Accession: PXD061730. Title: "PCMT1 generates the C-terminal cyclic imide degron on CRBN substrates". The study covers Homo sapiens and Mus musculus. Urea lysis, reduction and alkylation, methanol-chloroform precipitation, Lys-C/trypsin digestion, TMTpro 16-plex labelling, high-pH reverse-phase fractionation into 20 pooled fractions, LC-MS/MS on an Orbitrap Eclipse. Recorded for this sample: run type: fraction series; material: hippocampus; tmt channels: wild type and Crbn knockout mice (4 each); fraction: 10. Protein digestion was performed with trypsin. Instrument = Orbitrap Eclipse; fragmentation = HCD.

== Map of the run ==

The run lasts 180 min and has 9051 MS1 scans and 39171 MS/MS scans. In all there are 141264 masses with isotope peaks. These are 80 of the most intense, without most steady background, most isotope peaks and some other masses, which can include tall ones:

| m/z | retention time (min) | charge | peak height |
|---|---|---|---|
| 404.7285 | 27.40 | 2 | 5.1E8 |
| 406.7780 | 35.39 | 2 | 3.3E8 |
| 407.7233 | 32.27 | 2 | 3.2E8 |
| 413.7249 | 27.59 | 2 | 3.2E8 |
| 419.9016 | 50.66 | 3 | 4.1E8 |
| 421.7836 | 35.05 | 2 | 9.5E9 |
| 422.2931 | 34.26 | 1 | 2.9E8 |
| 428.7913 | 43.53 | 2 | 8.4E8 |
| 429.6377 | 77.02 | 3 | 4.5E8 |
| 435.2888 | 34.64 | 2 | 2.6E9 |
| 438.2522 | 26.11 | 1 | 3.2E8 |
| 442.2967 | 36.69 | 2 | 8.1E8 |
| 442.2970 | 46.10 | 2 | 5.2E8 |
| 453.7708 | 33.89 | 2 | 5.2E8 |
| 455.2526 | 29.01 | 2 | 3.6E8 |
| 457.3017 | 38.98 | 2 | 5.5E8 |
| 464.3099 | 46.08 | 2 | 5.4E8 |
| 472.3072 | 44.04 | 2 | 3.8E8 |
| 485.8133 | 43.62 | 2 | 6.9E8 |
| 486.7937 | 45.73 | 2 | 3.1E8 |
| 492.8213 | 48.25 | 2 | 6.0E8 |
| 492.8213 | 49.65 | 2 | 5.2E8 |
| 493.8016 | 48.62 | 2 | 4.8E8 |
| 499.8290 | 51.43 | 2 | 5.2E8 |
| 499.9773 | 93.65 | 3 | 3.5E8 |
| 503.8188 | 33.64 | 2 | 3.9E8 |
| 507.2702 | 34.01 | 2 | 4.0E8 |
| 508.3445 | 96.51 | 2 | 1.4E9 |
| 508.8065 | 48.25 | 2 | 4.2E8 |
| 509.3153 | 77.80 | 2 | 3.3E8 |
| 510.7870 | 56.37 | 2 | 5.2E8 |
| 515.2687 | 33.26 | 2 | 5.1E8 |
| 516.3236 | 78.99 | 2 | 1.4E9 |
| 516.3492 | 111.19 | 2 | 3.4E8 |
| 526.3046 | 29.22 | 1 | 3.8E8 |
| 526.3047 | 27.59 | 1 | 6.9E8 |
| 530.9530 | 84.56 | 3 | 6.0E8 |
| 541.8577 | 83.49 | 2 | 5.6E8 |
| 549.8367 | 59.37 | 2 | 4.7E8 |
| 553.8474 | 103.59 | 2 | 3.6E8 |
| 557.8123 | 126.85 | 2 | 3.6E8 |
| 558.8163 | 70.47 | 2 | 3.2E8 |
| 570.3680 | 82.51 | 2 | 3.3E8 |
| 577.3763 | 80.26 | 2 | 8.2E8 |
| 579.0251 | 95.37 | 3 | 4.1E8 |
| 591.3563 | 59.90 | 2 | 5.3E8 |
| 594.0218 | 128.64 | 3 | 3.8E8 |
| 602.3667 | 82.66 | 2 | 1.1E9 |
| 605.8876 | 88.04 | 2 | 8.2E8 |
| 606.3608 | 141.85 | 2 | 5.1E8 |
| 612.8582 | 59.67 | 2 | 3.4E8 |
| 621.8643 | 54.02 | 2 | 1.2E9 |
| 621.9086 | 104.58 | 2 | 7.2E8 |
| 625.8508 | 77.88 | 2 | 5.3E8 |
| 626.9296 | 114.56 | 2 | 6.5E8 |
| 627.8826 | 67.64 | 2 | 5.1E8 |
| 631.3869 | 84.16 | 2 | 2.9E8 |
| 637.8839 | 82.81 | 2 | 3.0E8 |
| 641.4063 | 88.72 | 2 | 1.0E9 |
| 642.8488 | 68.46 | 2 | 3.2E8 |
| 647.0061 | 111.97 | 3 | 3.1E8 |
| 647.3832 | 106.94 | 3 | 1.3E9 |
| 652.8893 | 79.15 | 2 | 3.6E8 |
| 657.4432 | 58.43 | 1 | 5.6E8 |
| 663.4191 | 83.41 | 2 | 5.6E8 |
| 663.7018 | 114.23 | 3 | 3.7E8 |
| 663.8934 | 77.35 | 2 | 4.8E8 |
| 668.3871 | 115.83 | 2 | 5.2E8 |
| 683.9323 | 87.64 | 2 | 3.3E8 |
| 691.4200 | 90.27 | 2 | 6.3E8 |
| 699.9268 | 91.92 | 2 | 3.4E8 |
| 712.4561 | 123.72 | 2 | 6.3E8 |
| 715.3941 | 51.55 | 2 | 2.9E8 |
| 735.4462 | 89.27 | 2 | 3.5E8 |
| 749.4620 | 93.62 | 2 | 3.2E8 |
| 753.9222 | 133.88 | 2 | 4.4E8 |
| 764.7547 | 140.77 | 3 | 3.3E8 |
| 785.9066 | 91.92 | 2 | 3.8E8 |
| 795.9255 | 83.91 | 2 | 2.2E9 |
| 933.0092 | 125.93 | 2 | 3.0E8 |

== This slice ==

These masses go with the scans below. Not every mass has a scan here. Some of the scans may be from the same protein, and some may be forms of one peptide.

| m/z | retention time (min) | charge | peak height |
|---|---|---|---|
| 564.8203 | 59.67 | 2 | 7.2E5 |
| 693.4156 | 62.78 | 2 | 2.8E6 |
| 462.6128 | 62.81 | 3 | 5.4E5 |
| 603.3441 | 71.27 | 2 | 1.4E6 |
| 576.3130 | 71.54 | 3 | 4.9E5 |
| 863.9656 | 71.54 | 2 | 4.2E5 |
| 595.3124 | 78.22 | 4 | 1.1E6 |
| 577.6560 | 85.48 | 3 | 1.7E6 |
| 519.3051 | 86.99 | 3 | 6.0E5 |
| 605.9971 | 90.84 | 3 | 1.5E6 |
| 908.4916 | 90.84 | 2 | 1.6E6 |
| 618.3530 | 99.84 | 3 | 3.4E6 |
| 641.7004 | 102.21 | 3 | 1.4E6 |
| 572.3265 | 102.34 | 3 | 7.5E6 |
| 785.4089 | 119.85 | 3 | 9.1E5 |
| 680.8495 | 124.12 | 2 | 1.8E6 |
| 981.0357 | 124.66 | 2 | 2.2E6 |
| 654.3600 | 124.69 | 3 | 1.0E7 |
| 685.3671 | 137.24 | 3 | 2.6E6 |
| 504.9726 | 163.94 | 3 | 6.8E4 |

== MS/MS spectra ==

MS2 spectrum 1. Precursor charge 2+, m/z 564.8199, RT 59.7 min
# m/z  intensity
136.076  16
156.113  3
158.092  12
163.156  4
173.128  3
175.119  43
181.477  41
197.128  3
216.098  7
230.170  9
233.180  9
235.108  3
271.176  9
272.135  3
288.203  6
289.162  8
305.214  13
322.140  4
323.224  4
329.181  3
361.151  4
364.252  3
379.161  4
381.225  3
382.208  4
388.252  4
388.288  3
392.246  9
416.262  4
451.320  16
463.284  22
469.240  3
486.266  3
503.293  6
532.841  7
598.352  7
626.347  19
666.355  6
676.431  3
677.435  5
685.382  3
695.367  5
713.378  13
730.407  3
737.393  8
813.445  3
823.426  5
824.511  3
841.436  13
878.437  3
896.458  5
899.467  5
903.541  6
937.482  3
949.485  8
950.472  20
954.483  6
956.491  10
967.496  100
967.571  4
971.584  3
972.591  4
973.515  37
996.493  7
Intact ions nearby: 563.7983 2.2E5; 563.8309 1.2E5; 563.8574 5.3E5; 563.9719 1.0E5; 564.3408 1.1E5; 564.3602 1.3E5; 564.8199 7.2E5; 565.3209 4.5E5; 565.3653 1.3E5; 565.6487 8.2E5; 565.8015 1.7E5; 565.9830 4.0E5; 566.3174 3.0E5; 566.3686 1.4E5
Explained peaks:
m/z 175.119: y1
m/z 288.203: y2
m/z 416.262: y3
m/z 503.293: y4
m/z 666.355: y5
m/z 737.393: y6
m/z 392.246: b1
m/z 463.284: b2
m/z 626.347: b3
m/z 713.378: b4
m/z 841.436: b5
m/z 158.092: y1-NH3
m/z 271.176: y2-NH3
m/z 486.266: y4-NH3
m/z 695.367: b4-H2O
m/z 823.426: b5-H2O
m/z 364.252: a1
m/z 598.352: a3
m/z 685.382: a4
m/z 813.445: a5
m/z 322.140: internal-AYS
m/z 329.181: internal-SQI
m/z 361.151: internal-YSQ-H2O
m/z 379.161: internal-YSQ
m/z 136.076: Y immonium
m/z 305.214: cleaved tag
Putative IDs:
  (+304.21)-SAYSQIR, near certain
Source protein: Alpha-aminoadipic semialdehyde dehydrogenase (Aldh7a1, Q9DBF1)

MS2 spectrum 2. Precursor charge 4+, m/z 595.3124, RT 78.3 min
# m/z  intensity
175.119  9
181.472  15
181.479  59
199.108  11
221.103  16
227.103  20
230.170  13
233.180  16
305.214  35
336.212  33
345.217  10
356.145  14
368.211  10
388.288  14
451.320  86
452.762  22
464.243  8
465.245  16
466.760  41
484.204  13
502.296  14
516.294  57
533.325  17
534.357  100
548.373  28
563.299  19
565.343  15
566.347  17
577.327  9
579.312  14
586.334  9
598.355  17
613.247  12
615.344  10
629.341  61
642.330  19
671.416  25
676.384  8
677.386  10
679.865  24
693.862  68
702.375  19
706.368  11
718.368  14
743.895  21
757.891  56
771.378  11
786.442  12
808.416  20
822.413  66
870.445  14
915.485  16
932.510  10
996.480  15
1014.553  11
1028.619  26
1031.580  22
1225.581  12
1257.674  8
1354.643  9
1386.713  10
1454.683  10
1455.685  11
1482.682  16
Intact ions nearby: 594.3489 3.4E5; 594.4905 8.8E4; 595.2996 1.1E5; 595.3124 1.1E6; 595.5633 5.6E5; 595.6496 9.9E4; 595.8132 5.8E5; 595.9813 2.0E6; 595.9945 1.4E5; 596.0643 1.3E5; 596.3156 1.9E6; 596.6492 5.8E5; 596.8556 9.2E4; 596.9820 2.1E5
Explained peaks:
m/z 451.320: y1
m/z 598.355: y2
m/z 368.211: y3++
m/z 533.325: b2
m/z 345.217: b3++
m/z 932.510: b5
m/z 466.760: b5++
m/z 1031.580: b6
m/z 516.294: b6++
m/z 1257.674: b8
m/z 629.341: b8++
m/z 1386.713: b9
m/z 693.862: b9++
m/z 757.891: b10++
m/z 822.413: b11++
m/z 534.357: y2-CH4SO
m/z 671.416: b3-H2O
m/z 336.212: b3-H2O++
m/z 786.442: b4-NH3
m/z 915.485: b5-NH3
m/z 1014.553: b6-NH3
m/z 579.312: prec-CH4SO++++
m/z 199.108: internal-PE-CO
m/z 227.103: internal-PE
m/z 356.145: internal-PEE
m/z 484.204: internal-PEEQ
m/z 613.247: internal-PEEQE
m/z 305.214: cleaved tag
Putative IDs:
  (+304.21)-IDRNEVPEEQEHM(+15.99)K(+304.21), near certain
Source protein: 1-acyl-sn-glycerol-3-phosphate acyltransferase epsilon (Agpat5, Q9D1E8)

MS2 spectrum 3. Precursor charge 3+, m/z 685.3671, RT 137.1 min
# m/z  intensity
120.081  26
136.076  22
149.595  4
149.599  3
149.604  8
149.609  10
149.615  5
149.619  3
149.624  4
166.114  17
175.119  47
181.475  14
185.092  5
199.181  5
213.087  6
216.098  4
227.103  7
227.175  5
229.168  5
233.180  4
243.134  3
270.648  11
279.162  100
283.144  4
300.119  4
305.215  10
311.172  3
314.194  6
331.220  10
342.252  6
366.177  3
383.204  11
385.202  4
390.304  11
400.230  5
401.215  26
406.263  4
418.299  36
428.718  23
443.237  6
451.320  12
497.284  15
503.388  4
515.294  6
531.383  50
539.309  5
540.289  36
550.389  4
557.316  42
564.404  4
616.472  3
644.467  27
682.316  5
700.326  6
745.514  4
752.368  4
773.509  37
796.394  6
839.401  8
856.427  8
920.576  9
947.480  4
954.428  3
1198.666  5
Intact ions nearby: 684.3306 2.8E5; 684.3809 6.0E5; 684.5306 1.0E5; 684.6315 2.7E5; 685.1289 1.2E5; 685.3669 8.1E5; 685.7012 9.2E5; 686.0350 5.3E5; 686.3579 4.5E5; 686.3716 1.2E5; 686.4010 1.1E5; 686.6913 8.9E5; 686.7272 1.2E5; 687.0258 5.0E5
Explained peaks:
m/z 175.119: y1
m/z 331.220: y2
m/z 166.114: y2++
m/z 557.316: y4
m/z 279.162: y4++
m/z 385.202: y6++
m/z 856.427: y7
m/z 428.718: y7++
m/z 418.299: b1
m/z 531.383: b2
m/z 644.467: b3
m/z 773.509: b4
m/z 920.576: b5
m/z 1198.666: b7
m/z 314.194: y2-NH3
m/z 443.237: y3-NH3
m/z 539.309: y4-H2O
m/z 540.289: y4-NH3
m/z 270.648: y4-NH3++
m/z 752.368: y6-NH3
m/z 839.401: y7-NH3
m/z 954.428: y8-NH3
m/z 390.304: a1
m/z 503.388: a2
m/z 616.472: a3
m/z 745.514: a4
m/z 185.092: internal-SP
m/z 199.181: internal-LI-CO
m/z 213.087: internal-PD
m/z 227.103: internal-PE
m/z 227.175: internal-LI
m/z 243.134: internal-IE
m/z 300.119: internal-DSP
m/z 383.204: internal-PER
m/z 120.081: F immonium
m/z 136.076: Y immonium
m/z 305.215: cleaved tag
Putative IDs:
  (+304.21)-LLIEFYDSPDPERR, near certain
Source protein: 1-acyl-sn-glycerol-3-phosphate acyltransferase epsilon (Agpat5, Q9D1E8)

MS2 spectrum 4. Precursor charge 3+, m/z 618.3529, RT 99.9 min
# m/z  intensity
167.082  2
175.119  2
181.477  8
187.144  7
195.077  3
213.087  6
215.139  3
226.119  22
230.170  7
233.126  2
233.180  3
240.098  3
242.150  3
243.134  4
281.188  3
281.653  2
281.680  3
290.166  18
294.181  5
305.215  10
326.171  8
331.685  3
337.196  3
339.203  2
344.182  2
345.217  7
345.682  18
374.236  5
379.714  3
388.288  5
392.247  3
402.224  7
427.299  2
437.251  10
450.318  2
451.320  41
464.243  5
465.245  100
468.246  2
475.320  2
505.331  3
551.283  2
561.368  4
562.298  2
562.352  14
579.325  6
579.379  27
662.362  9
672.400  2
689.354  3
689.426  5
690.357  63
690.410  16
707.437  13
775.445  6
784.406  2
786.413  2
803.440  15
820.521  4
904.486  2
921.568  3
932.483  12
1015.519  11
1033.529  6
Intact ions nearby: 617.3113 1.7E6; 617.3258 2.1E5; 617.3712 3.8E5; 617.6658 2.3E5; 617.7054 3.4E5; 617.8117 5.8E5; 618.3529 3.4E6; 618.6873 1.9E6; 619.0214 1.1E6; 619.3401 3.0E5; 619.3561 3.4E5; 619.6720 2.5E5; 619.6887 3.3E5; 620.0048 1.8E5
Explained peaks:
m/z 451.320: y1
m/z 579.379: y2
m/z 707.437: y3
m/z 820.521: y4
m/z 921.568: y5
m/z 465.245: b1
m/z 562.298: b2
m/z 690.357: b3
m/z 803.440: b4
m/z 932.483: b5
m/z 1033.529: b6
m/z 561.368: y2-H2O
m/z 562.352: y2-NH3
m/z 281.680: y2-NH3++
m/z 689.426: y3-H2O
m/z 690.410: y3-NH3
m/z 786.413: b4-NH3
m/z 1015.519: b6-H2O
m/z 437.251: a1
m/z 662.362: a3
m/z 775.445: a4
m/z 904.486: a5
m/z 187.144: internal-TL-CO
m/z 215.139: internal-TL
m/z 226.119: internal-PQ
m/z 242.150: internal-QL
m/z 243.134: internal-LE
m/z 326.171: internal-LET-H2O
m/z 339.203: internal-PQL
m/z 344.182: internal-LET
m/z 468.246: internal-PQLE
m/z 305.215: cleaved tag
Putative IDs:
  (+304.21)-C(+57.02)PQLETLQQK(+304.21), near certain
Source protein: Huntingtin-associated protein 1 (Hap1, O35668)

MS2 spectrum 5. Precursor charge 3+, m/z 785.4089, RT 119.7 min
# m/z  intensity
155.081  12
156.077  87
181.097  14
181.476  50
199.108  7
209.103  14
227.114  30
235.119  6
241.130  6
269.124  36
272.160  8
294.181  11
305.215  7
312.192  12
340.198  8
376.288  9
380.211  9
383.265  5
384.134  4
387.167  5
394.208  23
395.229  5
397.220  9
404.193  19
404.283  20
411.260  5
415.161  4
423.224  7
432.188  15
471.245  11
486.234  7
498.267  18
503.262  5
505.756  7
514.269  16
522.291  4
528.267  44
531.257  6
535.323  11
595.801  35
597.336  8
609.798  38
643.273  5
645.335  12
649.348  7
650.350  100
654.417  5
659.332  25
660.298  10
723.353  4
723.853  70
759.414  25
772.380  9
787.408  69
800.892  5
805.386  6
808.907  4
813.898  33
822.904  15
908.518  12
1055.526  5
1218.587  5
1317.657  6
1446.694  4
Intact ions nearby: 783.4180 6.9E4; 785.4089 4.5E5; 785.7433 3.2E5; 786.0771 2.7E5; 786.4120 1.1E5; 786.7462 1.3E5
Explained peaks:
m/z 156.077: y1
m/z 227.114: y2
m/z 340.198: y3
m/z 397.220: y4
m/z 498.267: y5
m/z 597.336: y6
m/z 908.518: y9
m/z 404.283: b1
m/z 535.323: b2
m/z 650.350: b3
m/z 787.408: b4
m/z 394.208: b4++
m/z 471.245: b6++
m/z 1055.526: b7
m/z 528.267: b7++
m/z 1218.587: b8
m/z 609.798: b8++
m/z 1317.657: b9
m/z 659.332: b9++
m/z 1446.694: b10
m/z 723.853: b10++
m/z 772.380: b11++
m/z 822.904: b12++
m/z 209.103: y2-H2O
m/z 813.898: b12-H2O++
m/z 376.288: a1
m/z 759.414: a4
m/z 155.081: internal-PG
m/z 181.097: internal-PT-H2O
m/z 199.108: internal-PT
m/z 235.119: internal-HP
m/z 269.124: internal-PGN
m/z 272.160: internal-TGL
m/z 294.181: internal-PTI-H2O
m/z 312.192: internal-PTI
m/z 384.134: internal-MDH
m/z 411.260: internal-PTIV
m/z 432.188: internal-PGNY
m/z 531.257: internal-PGNYV
m/z 660.298: internal-PGNYVE
m/z 305.215: cleaved tag
Putative IDs:
  (+304.21)-VMDHPGNYVEPTIVTGLAH, near certain
Source protein: Alpha-aminoadipic semialdehyde dehydrogenase (Aldh7a1, Q9DBF1)

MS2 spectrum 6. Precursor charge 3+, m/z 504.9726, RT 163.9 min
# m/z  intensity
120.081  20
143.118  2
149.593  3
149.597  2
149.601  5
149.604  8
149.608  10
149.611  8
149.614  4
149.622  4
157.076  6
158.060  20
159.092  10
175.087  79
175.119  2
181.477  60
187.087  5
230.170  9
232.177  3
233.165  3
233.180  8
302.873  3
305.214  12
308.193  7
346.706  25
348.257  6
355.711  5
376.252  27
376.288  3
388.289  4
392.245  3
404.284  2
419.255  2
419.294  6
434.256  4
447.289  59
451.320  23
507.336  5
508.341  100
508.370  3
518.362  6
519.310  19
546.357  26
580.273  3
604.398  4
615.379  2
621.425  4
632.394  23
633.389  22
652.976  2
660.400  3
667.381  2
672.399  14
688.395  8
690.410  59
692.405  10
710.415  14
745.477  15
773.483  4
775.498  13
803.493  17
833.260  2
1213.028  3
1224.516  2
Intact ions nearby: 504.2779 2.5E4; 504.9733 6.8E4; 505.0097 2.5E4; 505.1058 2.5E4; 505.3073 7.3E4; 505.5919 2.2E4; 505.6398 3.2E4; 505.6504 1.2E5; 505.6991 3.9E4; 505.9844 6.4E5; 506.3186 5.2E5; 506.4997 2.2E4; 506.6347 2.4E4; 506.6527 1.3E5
Explained peaks: none
Putative IDs: unknown

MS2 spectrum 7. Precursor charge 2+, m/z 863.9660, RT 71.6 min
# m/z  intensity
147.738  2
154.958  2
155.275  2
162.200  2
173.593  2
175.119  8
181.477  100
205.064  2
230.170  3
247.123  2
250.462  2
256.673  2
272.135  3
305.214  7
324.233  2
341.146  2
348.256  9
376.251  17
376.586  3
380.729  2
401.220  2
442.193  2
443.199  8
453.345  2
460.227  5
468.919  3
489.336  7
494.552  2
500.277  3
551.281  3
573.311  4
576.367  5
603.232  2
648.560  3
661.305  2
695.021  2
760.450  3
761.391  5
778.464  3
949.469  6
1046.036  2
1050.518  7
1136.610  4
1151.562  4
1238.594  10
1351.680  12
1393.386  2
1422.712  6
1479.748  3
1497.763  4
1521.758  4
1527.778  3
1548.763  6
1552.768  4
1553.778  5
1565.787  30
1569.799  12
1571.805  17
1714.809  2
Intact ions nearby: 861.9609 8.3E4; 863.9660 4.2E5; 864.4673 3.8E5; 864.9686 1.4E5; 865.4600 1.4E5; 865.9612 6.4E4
Explained peaks:
m/z 175.119: y1
m/z 460.227: y4
m/z 573.311: y5
m/z 761.391: y7
m/z 949.469: y9
m/z 1050.518: y10
m/z 1151.562: y11
m/z 1238.594: y12
m/z 1351.680: y13
m/z 376.251: b1
m/z 489.336: b2
m/z 576.367: b3
m/z 778.464: b5
m/z 272.135: y2-NH3
m/z 443.199: y4-NH3
m/z 760.450: b5-H2O
m/z 1136.610: b9-H2O
m/z 348.256: a1
m/z 305.214: cleaved tag
Putative IDs:
  (+304.21)-ALSTTSTSTINGNR, near certain
Source protein: Cerebral cavernous malformations protein 2 homolog (Ccm2, Q8K2Y9)

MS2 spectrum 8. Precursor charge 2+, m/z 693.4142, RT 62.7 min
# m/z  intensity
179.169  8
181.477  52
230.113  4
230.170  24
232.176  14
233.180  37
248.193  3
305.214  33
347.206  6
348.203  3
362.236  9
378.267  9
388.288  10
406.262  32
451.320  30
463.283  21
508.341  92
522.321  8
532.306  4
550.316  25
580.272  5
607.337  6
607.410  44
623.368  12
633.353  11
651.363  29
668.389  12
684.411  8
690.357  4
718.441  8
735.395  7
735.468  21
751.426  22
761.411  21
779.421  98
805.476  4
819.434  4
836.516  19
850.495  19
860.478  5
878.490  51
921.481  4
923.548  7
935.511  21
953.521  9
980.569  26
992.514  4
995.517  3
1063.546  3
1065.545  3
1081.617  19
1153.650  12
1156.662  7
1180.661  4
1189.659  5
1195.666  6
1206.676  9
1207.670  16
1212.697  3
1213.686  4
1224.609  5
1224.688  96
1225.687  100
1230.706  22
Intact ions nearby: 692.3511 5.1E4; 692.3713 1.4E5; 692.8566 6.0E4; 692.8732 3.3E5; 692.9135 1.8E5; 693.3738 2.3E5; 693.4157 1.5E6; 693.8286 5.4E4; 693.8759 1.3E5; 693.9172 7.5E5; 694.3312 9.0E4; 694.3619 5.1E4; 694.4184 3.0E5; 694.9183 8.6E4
Explained peaks:
m/z 451.320: y1
m/z 508.341: y2
m/z 607.410: y3
m/z 735.468: y4
m/z 836.516: y5
m/z 923.548: y6
m/z 980.569: y7
m/z 406.262: b1
m/z 463.283: b2
m/z 550.316: b3
m/z 651.363: b4
m/z 779.421: b5
m/z 878.490: b6
m/z 935.511: b7
m/z 718.441: y4-NH3
m/z 532.306: b3-H2O
m/z 633.353: b4-H2O
m/z 761.411: b5-H2O
m/z 860.478: b6-H2O
m/z 378.267: a1
m/z 522.321: a3
m/z 623.368: a4
m/z 751.426: a5
m/z 850.495: a6
m/z 684.411: prec-H2O++
m/z 230.113: internal-TQ
m/z 305.214: cleaved tag
Putative IDs:
  (+304.21)-TGSTQVGK(+304.21), near certain
Source protein: Alpha-aminoadipic semialdehyde dehydrogenase (Aldh7a1, Q9DBF1) (or a close relative)

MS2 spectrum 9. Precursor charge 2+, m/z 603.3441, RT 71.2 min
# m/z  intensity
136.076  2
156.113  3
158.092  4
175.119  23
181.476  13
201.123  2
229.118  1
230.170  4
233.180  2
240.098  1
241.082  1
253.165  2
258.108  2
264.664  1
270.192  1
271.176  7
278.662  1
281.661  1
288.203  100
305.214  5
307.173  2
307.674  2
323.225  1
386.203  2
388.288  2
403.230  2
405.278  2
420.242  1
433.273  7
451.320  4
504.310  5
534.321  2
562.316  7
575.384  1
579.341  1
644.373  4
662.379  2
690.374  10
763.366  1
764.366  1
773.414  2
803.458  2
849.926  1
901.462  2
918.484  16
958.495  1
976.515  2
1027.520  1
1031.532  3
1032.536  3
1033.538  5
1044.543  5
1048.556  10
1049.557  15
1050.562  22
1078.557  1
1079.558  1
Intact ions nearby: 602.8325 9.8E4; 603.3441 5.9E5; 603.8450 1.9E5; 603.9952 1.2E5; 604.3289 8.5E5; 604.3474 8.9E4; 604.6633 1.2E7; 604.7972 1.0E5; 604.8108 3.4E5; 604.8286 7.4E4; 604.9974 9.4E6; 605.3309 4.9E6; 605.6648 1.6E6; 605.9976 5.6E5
Explained peaks:
m/z 175.119: y1
m/z 288.203: y2
m/z 403.230: y3
m/z 644.373: y5
m/z 773.414: y6
m/z 433.273: b1
m/z 562.316: b2
m/z 690.374: b3
m/z 803.458: b4
m/z 918.484: b5
m/z 158.092: y1-NH3
m/z 270.192: y2-H2O
m/z 271.176: y2-NH3
m/z 386.203: y3-NH3
m/z 901.462: b5-NH3
m/z 405.278: a1
m/z 534.321: a2
m/z 662.379: a3
m/z 201.123: internal-ID-CO
m/z 229.118: internal-ID
m/z 240.098: internal-EQ-H2O
m/z 258.108: internal-EQ
m/z 305.214: cleaved tag
Putative IDs:
  (+304.21)-QEQIDIR, near certain
Source protein: Tomoregulin-1 (Tmeff1, Q6PFE7)

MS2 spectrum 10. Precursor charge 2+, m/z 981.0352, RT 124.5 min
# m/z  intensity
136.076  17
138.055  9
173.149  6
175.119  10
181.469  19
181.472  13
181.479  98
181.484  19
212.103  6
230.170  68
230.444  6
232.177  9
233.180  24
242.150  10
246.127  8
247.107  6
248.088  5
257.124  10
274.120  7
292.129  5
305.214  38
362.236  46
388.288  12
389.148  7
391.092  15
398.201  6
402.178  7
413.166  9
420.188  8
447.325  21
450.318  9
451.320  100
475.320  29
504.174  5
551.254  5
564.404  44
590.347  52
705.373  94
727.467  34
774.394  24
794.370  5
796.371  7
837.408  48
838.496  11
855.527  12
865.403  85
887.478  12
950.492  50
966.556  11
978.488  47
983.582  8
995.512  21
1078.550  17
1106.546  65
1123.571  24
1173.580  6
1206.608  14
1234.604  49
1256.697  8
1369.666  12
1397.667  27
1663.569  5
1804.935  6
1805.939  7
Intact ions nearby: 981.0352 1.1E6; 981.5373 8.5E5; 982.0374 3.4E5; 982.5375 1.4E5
Explained peaks:
m/z 451.320: y1
m/z 564.404: y2
m/z 727.467: y3
m/z 855.527: y4
m/z 983.582: y5
m/z 1256.697: y7
m/z 362.236: b1
m/z 475.320: b2
m/z 590.347: b3
m/z 705.373: b4
m/z 865.403: b5
m/z 978.488: b6
m/z 1106.546: b7
m/z 1234.604: b8
m/z 1397.667: b9
m/z 838.496: y4-NH3
m/z 966.556: y5-NH3
m/z 447.325: a2
m/z 837.408: a5
m/z 950.492: a6
m/z 1078.550: a7
m/z 1206.608: a8
m/z 1369.666: a9
m/z 242.150: internal-LQ
m/z 246.127: internal-C(+57.02)L-CO
m/z 257.124: internal-QQ
m/z 274.120: internal-C(+57.02)L
m/z 292.129: internal-QY
m/z 389.148: internal-DC(+57.02)L
m/z 391.092: internal-DDC(+57.02)
m/z 402.178: internal-C(+57.02)LQ
m/z 420.188: internal-QQY
m/z 504.174: internal-LDDC(+57.02)
m/z 136.076: Y immonium
m/z 305.214: cleaved tag
Putative IDs:
  (+304.21)-GLDDC(+57.02)LQQYIK(+304.21), near certain
Source protein: Connector enhancer of kinase suppressor of ras 2 (Cnksr2, Q80YA9)

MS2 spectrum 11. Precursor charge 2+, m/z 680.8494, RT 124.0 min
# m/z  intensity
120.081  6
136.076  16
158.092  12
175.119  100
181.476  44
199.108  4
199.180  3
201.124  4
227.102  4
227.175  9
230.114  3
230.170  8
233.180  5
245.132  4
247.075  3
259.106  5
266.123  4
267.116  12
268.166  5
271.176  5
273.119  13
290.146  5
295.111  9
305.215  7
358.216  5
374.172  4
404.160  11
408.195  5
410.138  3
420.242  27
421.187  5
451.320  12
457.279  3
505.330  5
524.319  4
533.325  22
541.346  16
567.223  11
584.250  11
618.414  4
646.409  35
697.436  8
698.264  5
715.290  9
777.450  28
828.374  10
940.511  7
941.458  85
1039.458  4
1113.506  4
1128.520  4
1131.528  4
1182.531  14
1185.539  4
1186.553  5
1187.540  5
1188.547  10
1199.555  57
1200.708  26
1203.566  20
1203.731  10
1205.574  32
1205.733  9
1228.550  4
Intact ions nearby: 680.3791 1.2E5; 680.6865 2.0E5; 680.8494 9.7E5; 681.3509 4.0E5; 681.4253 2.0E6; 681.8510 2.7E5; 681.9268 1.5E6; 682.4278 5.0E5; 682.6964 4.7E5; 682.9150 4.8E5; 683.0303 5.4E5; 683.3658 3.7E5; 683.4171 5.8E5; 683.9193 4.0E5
Explained peaks:
m/z 175.119: y1
m/z 290.146: y2
m/z 421.187: y3
m/z 584.250: y4
m/z 715.290: y5
m/z 828.374: y6
m/z 941.458: y7
m/z 420.242: b1
m/z 533.325: b2
m/z 646.409: b3
m/z 777.450: b4
m/z 940.511: b5
m/z 158.092: y1-NH3
m/z 273.119: y2-NH3
m/z 404.160: y3-NH3
m/z 567.223: y4-NH3
m/z 698.264: y5-NH3
m/z 505.330: a2
m/z 618.414: a3
m/z 199.180: internal-IL-CO
m/z 227.175: internal-IL
m/z 245.132: internal-LM
m/z 247.075: internal-MD
m/z 267.116: internal-MY-CO
m/z 295.111: internal-MY
m/z 358.216: internal-ILM
m/z 408.195: internal-LMY
m/z 410.138: internal-YMD
m/z 136.076: Y immonium
m/z 305.215: cleaved tag
Putative IDs:
  (+304.21)-DILMYMDR, near certain
Source protein: Cullin-3 (Cul3, Q9JLV5)

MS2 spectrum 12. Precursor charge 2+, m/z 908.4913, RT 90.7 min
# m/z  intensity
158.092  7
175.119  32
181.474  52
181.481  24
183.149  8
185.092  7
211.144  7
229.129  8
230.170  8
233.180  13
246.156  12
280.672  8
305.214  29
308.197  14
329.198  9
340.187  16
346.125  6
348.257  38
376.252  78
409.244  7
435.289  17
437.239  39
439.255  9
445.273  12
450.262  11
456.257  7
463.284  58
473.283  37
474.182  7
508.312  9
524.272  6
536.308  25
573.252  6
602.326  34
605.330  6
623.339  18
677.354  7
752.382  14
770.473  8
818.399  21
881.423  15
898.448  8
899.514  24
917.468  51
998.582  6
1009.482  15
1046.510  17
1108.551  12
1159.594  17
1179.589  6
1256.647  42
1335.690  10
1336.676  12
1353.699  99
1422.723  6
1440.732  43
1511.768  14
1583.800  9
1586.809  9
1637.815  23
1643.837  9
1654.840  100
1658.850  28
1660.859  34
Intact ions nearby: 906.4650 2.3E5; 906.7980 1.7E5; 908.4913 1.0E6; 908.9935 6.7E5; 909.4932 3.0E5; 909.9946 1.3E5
Explained peaks:
m/z 175.119: y1
m/z 246.156: y2
m/z 473.283: y4
m/z 602.326: y5
m/z 818.399: y7
m/z 917.468: y8
m/z 1046.510: y9
m/z 1159.594: y10
m/z 1256.647: y11
m/z 1353.699: y12
m/z 677.354: y12++
m/z 1440.732: y13
m/z 376.252: b1
m/z 463.284: b2
m/z 770.473: b5
m/z 899.514: b6
m/z 998.582: b7
m/z 158.092: y1-NH3
m/z 229.129: y2-NH3
m/z 456.257: y4-NH3
m/z 1335.690: y12-H2O
m/z 1336.676: y12-NH3
m/z 1422.723: y13-H2O
m/z 445.273: b2-H2O
m/z 348.257: a1
m/z 435.289: a2
m/z 183.149: internal-PL-CO
m/z 185.092: internal-SP
m/z 211.144: internal-PL
m/z 308.197: internal-PPL
m/z 340.187: internal-PLE
m/z 346.125: internal-SEE
m/z 437.239: internal-PPLE
m/z 439.255: internal-PLEV
m/z 474.182: internal-SEEQ
m/z 536.308: internal-PPLEV
m/z 623.339: internal-PPLEVS
m/z 305.214: cleaved tag
Putative IDs:
  (+304.21)-ASPPLEVSEEQVAR, near certain
Source protein: Ubiquitin-associated domain-containing protein 2 (Ubac2, Q8R1K1)

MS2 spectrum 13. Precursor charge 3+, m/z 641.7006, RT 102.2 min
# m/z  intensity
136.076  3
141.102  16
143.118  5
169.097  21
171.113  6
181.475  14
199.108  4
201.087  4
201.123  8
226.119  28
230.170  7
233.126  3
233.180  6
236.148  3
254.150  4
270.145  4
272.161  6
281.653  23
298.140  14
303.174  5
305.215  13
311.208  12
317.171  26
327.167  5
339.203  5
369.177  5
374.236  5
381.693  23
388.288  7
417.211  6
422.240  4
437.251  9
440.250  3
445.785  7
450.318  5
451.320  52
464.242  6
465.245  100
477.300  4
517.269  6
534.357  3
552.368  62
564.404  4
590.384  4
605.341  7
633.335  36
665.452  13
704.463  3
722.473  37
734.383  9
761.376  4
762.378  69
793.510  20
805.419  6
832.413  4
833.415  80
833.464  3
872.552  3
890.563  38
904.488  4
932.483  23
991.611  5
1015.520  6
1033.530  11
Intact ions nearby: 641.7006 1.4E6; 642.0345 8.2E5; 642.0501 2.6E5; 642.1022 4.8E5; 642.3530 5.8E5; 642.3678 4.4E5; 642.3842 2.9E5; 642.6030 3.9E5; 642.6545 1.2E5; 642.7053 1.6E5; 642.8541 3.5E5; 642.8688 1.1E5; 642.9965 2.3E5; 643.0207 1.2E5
Explained peaks:
m/z 451.320: y1
m/z 552.368: y2
m/z 665.452: y3
m/z 722.473: y4
m/z 793.510: y5
m/z 890.563: y6
m/z 445.785: y6++
m/z 991.611: y7
m/z 465.245: b1
m/z 633.335: b3
m/z 762.378: b4
m/z 833.415: b5
m/z 932.483: b6
m/z 1033.530: b7
m/z 534.357: y2-H2O
m/z 704.463: y4-H2O
m/z 872.552: y6-H2O
m/z 1015.520: b7-H2O
m/z 437.251: a1
m/z 605.341: a3
m/z 734.383: a4
m/z 805.419: a5
m/z 904.488: a6
m/z 141.102: internal-PA-CO
m/z 143.118: internal-AV-CO
m/z 169.097: internal-PA
m/z 171.113: internal-AV
m/z 199.108: internal-TP
m/z 201.087: internal-AE
m/z 201.123: internal-VT
m/z 226.119: internal-PAG
m/z 254.150: internal-AVT-H2O
m/z 270.145: internal-TPA
m/z 272.161: internal-AVT
m/z 298.140: internal-PAE
m/z 327.167: internal-TPAG
m/z 339.203: internal-PAGL
m/z 369.177: internal-PAEA
m/z 440.250: internal-PAGLT
m/z 305.215: cleaved tag
Putative IDs:
  (+304.21)-C(+57.02)PAEAVTPAGLTK(+304.21), near certain
Source protein: Microtubule-associated serine/threonine-protein kinase 1 (Mast1, Q9R1L5)

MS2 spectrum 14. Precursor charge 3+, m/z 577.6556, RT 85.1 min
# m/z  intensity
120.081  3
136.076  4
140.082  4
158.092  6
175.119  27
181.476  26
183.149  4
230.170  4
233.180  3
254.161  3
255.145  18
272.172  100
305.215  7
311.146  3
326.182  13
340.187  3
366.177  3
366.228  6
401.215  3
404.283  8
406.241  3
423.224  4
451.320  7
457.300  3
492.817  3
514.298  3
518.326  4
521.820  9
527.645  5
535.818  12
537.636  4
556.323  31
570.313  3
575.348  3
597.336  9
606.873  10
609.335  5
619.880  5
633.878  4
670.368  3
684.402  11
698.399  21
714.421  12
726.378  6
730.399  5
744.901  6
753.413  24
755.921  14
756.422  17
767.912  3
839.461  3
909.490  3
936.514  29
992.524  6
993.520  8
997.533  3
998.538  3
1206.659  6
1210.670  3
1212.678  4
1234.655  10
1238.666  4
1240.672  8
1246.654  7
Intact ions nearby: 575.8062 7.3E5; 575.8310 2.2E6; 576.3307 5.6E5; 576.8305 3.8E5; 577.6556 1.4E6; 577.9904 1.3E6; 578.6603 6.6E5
Explained peaks:
m/z 175.119: y1
m/z 272.172: y2
m/z 401.215: y3
m/z 514.298: y4
m/z 404.283: b1
m/z 518.326: b2
m/z 575.348: b3
m/z 366.228: b4++
m/z 535.818: b7++
m/z 609.335: b8++
m/z 730.399: b10++
m/z 158.092: y1-NH3
m/z 254.161: y2-H2O
m/z 255.145: y2-NH3
m/z 597.336: y5-CH4SO
m/z 726.378: y6-CH4SO
m/z 839.461: y7-CH4SO
m/z 936.514: y8-CH4SO
m/z 714.421: b4-NH3
m/z 406.241: b5-NH3++
m/z 556.323: prec-CH4SO+++
m/z 340.187: internal-PLE
m/z 305.215: cleaved tag
Putative IDs:
  (+304.21)-VNGRPLEM(+15.99)IEPR, near certain
Source protein: Small ribosomal subunit protein uS9 (Rps16, P14131)

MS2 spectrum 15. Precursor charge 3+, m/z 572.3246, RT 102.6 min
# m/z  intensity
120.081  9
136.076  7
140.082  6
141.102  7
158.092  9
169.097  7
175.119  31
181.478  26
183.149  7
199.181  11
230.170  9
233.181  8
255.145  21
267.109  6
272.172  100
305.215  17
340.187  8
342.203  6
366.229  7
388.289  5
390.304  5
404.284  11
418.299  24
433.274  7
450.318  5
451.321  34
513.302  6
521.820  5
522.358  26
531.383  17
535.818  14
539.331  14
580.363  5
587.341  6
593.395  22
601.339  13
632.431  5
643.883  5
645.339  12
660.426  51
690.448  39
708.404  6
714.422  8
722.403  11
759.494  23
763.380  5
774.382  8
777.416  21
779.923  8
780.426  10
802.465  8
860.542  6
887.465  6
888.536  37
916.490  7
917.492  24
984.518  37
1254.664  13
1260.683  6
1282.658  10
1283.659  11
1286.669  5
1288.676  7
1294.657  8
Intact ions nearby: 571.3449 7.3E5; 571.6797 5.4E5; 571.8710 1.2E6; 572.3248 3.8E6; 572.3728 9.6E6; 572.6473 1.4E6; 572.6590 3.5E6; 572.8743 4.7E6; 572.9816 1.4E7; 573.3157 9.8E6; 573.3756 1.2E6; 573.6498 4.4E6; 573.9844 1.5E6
Relative to scan 14, this peptide measures about 15.99 Da lighter. Shared peaks include that scan's b1, b4++, b7++, y1 and y2. Moved by the same mass, divided by the ion's charge: scan 14's b8++ to 601.339, b10++ to 722.403.
Explained peaks:
m/z 175.119: y1
m/z 272.172: y2
m/z 645.339: y5
m/z 774.382: y6
m/z 887.465: y7
m/z 984.518: y8
m/z 404.284: b1
m/z 366.229: b4++
m/z 535.818: b7++
m/z 601.339: b8++
m/z 722.403: b10++
m/z 158.092: y1-NH3
m/z 255.145: y2-NH3
m/z 1294.657: y11-NH3
m/z 714.422: b4-NH3
m/z 340.187: internal-PLE
m/z 305.215: cleaved tag
Putative IDs:
  (+304.21)-VNGRPLEMIEPR, near certain
Source protein: Small ribosomal subunit protein uS9 (Rps16, P14131)

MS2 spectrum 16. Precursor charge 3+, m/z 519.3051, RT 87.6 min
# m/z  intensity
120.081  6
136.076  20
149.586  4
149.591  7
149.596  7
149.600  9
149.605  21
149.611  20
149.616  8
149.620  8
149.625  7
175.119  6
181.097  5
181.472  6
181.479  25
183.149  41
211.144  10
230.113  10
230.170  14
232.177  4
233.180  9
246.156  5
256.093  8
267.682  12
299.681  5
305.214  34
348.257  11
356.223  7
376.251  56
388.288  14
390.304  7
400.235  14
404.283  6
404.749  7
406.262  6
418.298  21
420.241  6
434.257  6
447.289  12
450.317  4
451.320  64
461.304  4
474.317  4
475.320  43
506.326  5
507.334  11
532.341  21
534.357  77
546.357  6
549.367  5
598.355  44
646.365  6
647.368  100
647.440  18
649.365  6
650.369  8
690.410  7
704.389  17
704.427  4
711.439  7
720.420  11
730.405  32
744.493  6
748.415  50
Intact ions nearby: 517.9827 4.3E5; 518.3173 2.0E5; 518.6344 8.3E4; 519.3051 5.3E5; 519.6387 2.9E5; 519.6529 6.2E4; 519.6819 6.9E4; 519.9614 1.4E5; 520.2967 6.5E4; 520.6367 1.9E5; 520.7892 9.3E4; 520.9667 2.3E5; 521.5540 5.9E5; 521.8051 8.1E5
Explained peaks:
m/z 451.320: y1
m/z 598.355: y2
m/z 299.681: y2++
m/z 711.439: y3
m/z 356.223: y3++
m/z 404.749: y4++
m/z 376.251: b1
m/z 475.320: b2
m/z 532.341: b3
m/z 647.368: b4
m/z 748.415: b5
m/z 534.357: y2-CH4SO
m/z 267.682: y2-CH4SO++
m/z 647.440: y3-CH4SO
m/z 744.493: y4-CH4SO
m/z 730.405: b5-H2O
m/z 348.257: a1
m/z 720.420: a5
m/z 183.149: internal-PI-CO
m/z 211.144: internal-PI
m/z 305.214: cleaved tag
Putative IDs:
  (+304.21)-AVGDTPIM(+15.99)K(+304.21), near certain
Source protein: Ubiquitin-like protein ATG12 (Atg12, Q9CQY1)

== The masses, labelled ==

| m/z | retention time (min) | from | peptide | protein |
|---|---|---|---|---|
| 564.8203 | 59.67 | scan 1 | (+304.21)-SAYSQIR | Aldh7a1 |
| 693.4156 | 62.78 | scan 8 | (+304.21)-TGSTQVGK(+304.21) | Aldh7a1 (or a close relative) |
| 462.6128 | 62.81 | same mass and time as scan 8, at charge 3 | (+304.21)-TGSTQVGK(+304.21) | Aldh7a1 (or a close relative) |
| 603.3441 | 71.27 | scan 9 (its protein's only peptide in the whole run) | (+304.21)-QEQIDIR | Tmeff1 (rests on one peptide) |
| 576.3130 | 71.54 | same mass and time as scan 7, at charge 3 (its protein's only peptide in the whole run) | (+304.21)-ALSTTSTSTINGNR | Ccm2 (rests on one peptide) |
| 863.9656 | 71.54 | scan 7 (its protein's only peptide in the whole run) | (+304.21)-ALSTTSTSTINGNR | Ccm2 (rests on one peptide) |
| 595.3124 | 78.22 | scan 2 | (+304.21)-IDRNEVPEEQEHM(+15.99)K(+304.21) | Agpat5 |
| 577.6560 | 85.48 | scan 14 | (+304.21)-VNGRPLEM(+15.99)IEPR | Rps16 |
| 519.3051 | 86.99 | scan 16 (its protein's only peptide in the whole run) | (+304.21)-AVGDTPIM(+15.99)K(+304.21) | Atg12 (rests on one peptide) |
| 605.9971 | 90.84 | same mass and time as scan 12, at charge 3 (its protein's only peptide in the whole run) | (+304.21)-ASPPLEVSEEQVAR | Ubac2 (rests on one peptide) |
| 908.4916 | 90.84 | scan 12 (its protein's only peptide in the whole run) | (+304.21)-ASPPLEVSEEQVAR | Ubac2 (rests on one peptide) |
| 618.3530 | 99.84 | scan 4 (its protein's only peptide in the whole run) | (+304.21)-C(+57.02)PQLETLQQK(+304.21) | Hap1 (rests on one peptide) |
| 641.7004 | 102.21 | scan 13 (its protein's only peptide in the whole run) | (+304.21)-C(+57.02)PAEAVTPAGLTK(+304.21) | Mast1 (rests on one peptide) |
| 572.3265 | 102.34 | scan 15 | (+304.21)-VNGRPLEMIEPR | Rps16 |
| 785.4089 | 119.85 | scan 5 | (+304.21)-VMDHPGNYVEPTIVTGLAH | Aldh7a1 |
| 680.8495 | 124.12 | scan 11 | (+304.21)-DILMYMDR | Cul3 |
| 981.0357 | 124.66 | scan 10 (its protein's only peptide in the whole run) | (+304.21)-GLDDC(+57.02)LQQYIK(+304.21) | Cnksr2 (rests on one peptide) |
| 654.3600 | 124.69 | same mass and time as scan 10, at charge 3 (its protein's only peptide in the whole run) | (+304.21)-GLDDC(+57.02)LQQYIK(+304.21) | Cnksr2 (rests on one peptide) |
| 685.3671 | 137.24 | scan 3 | (+304.21)-LLIEFYDSPDPERR | Agpat5 |
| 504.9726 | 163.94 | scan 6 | unknown | - |

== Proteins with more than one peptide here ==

- Scans 1, 5 and 8: 3 peptides of Alpha-aminoadipic semialdehyde dehydrogenase (Aldh7a1, Q9DBF1). These scans cover residues 273-280, 352-358 and 401-419 of its 539 residues. 1 of the peptides could also come from a close relative.
- Scans 2 and 3: 2 peptides of 1-acyl-sn-glycerol-3-phosphate acyltransferase epsilon (Agpat5, Q9D1E8). These scans cover residues 266-279 and 292-305 of its 365 residues.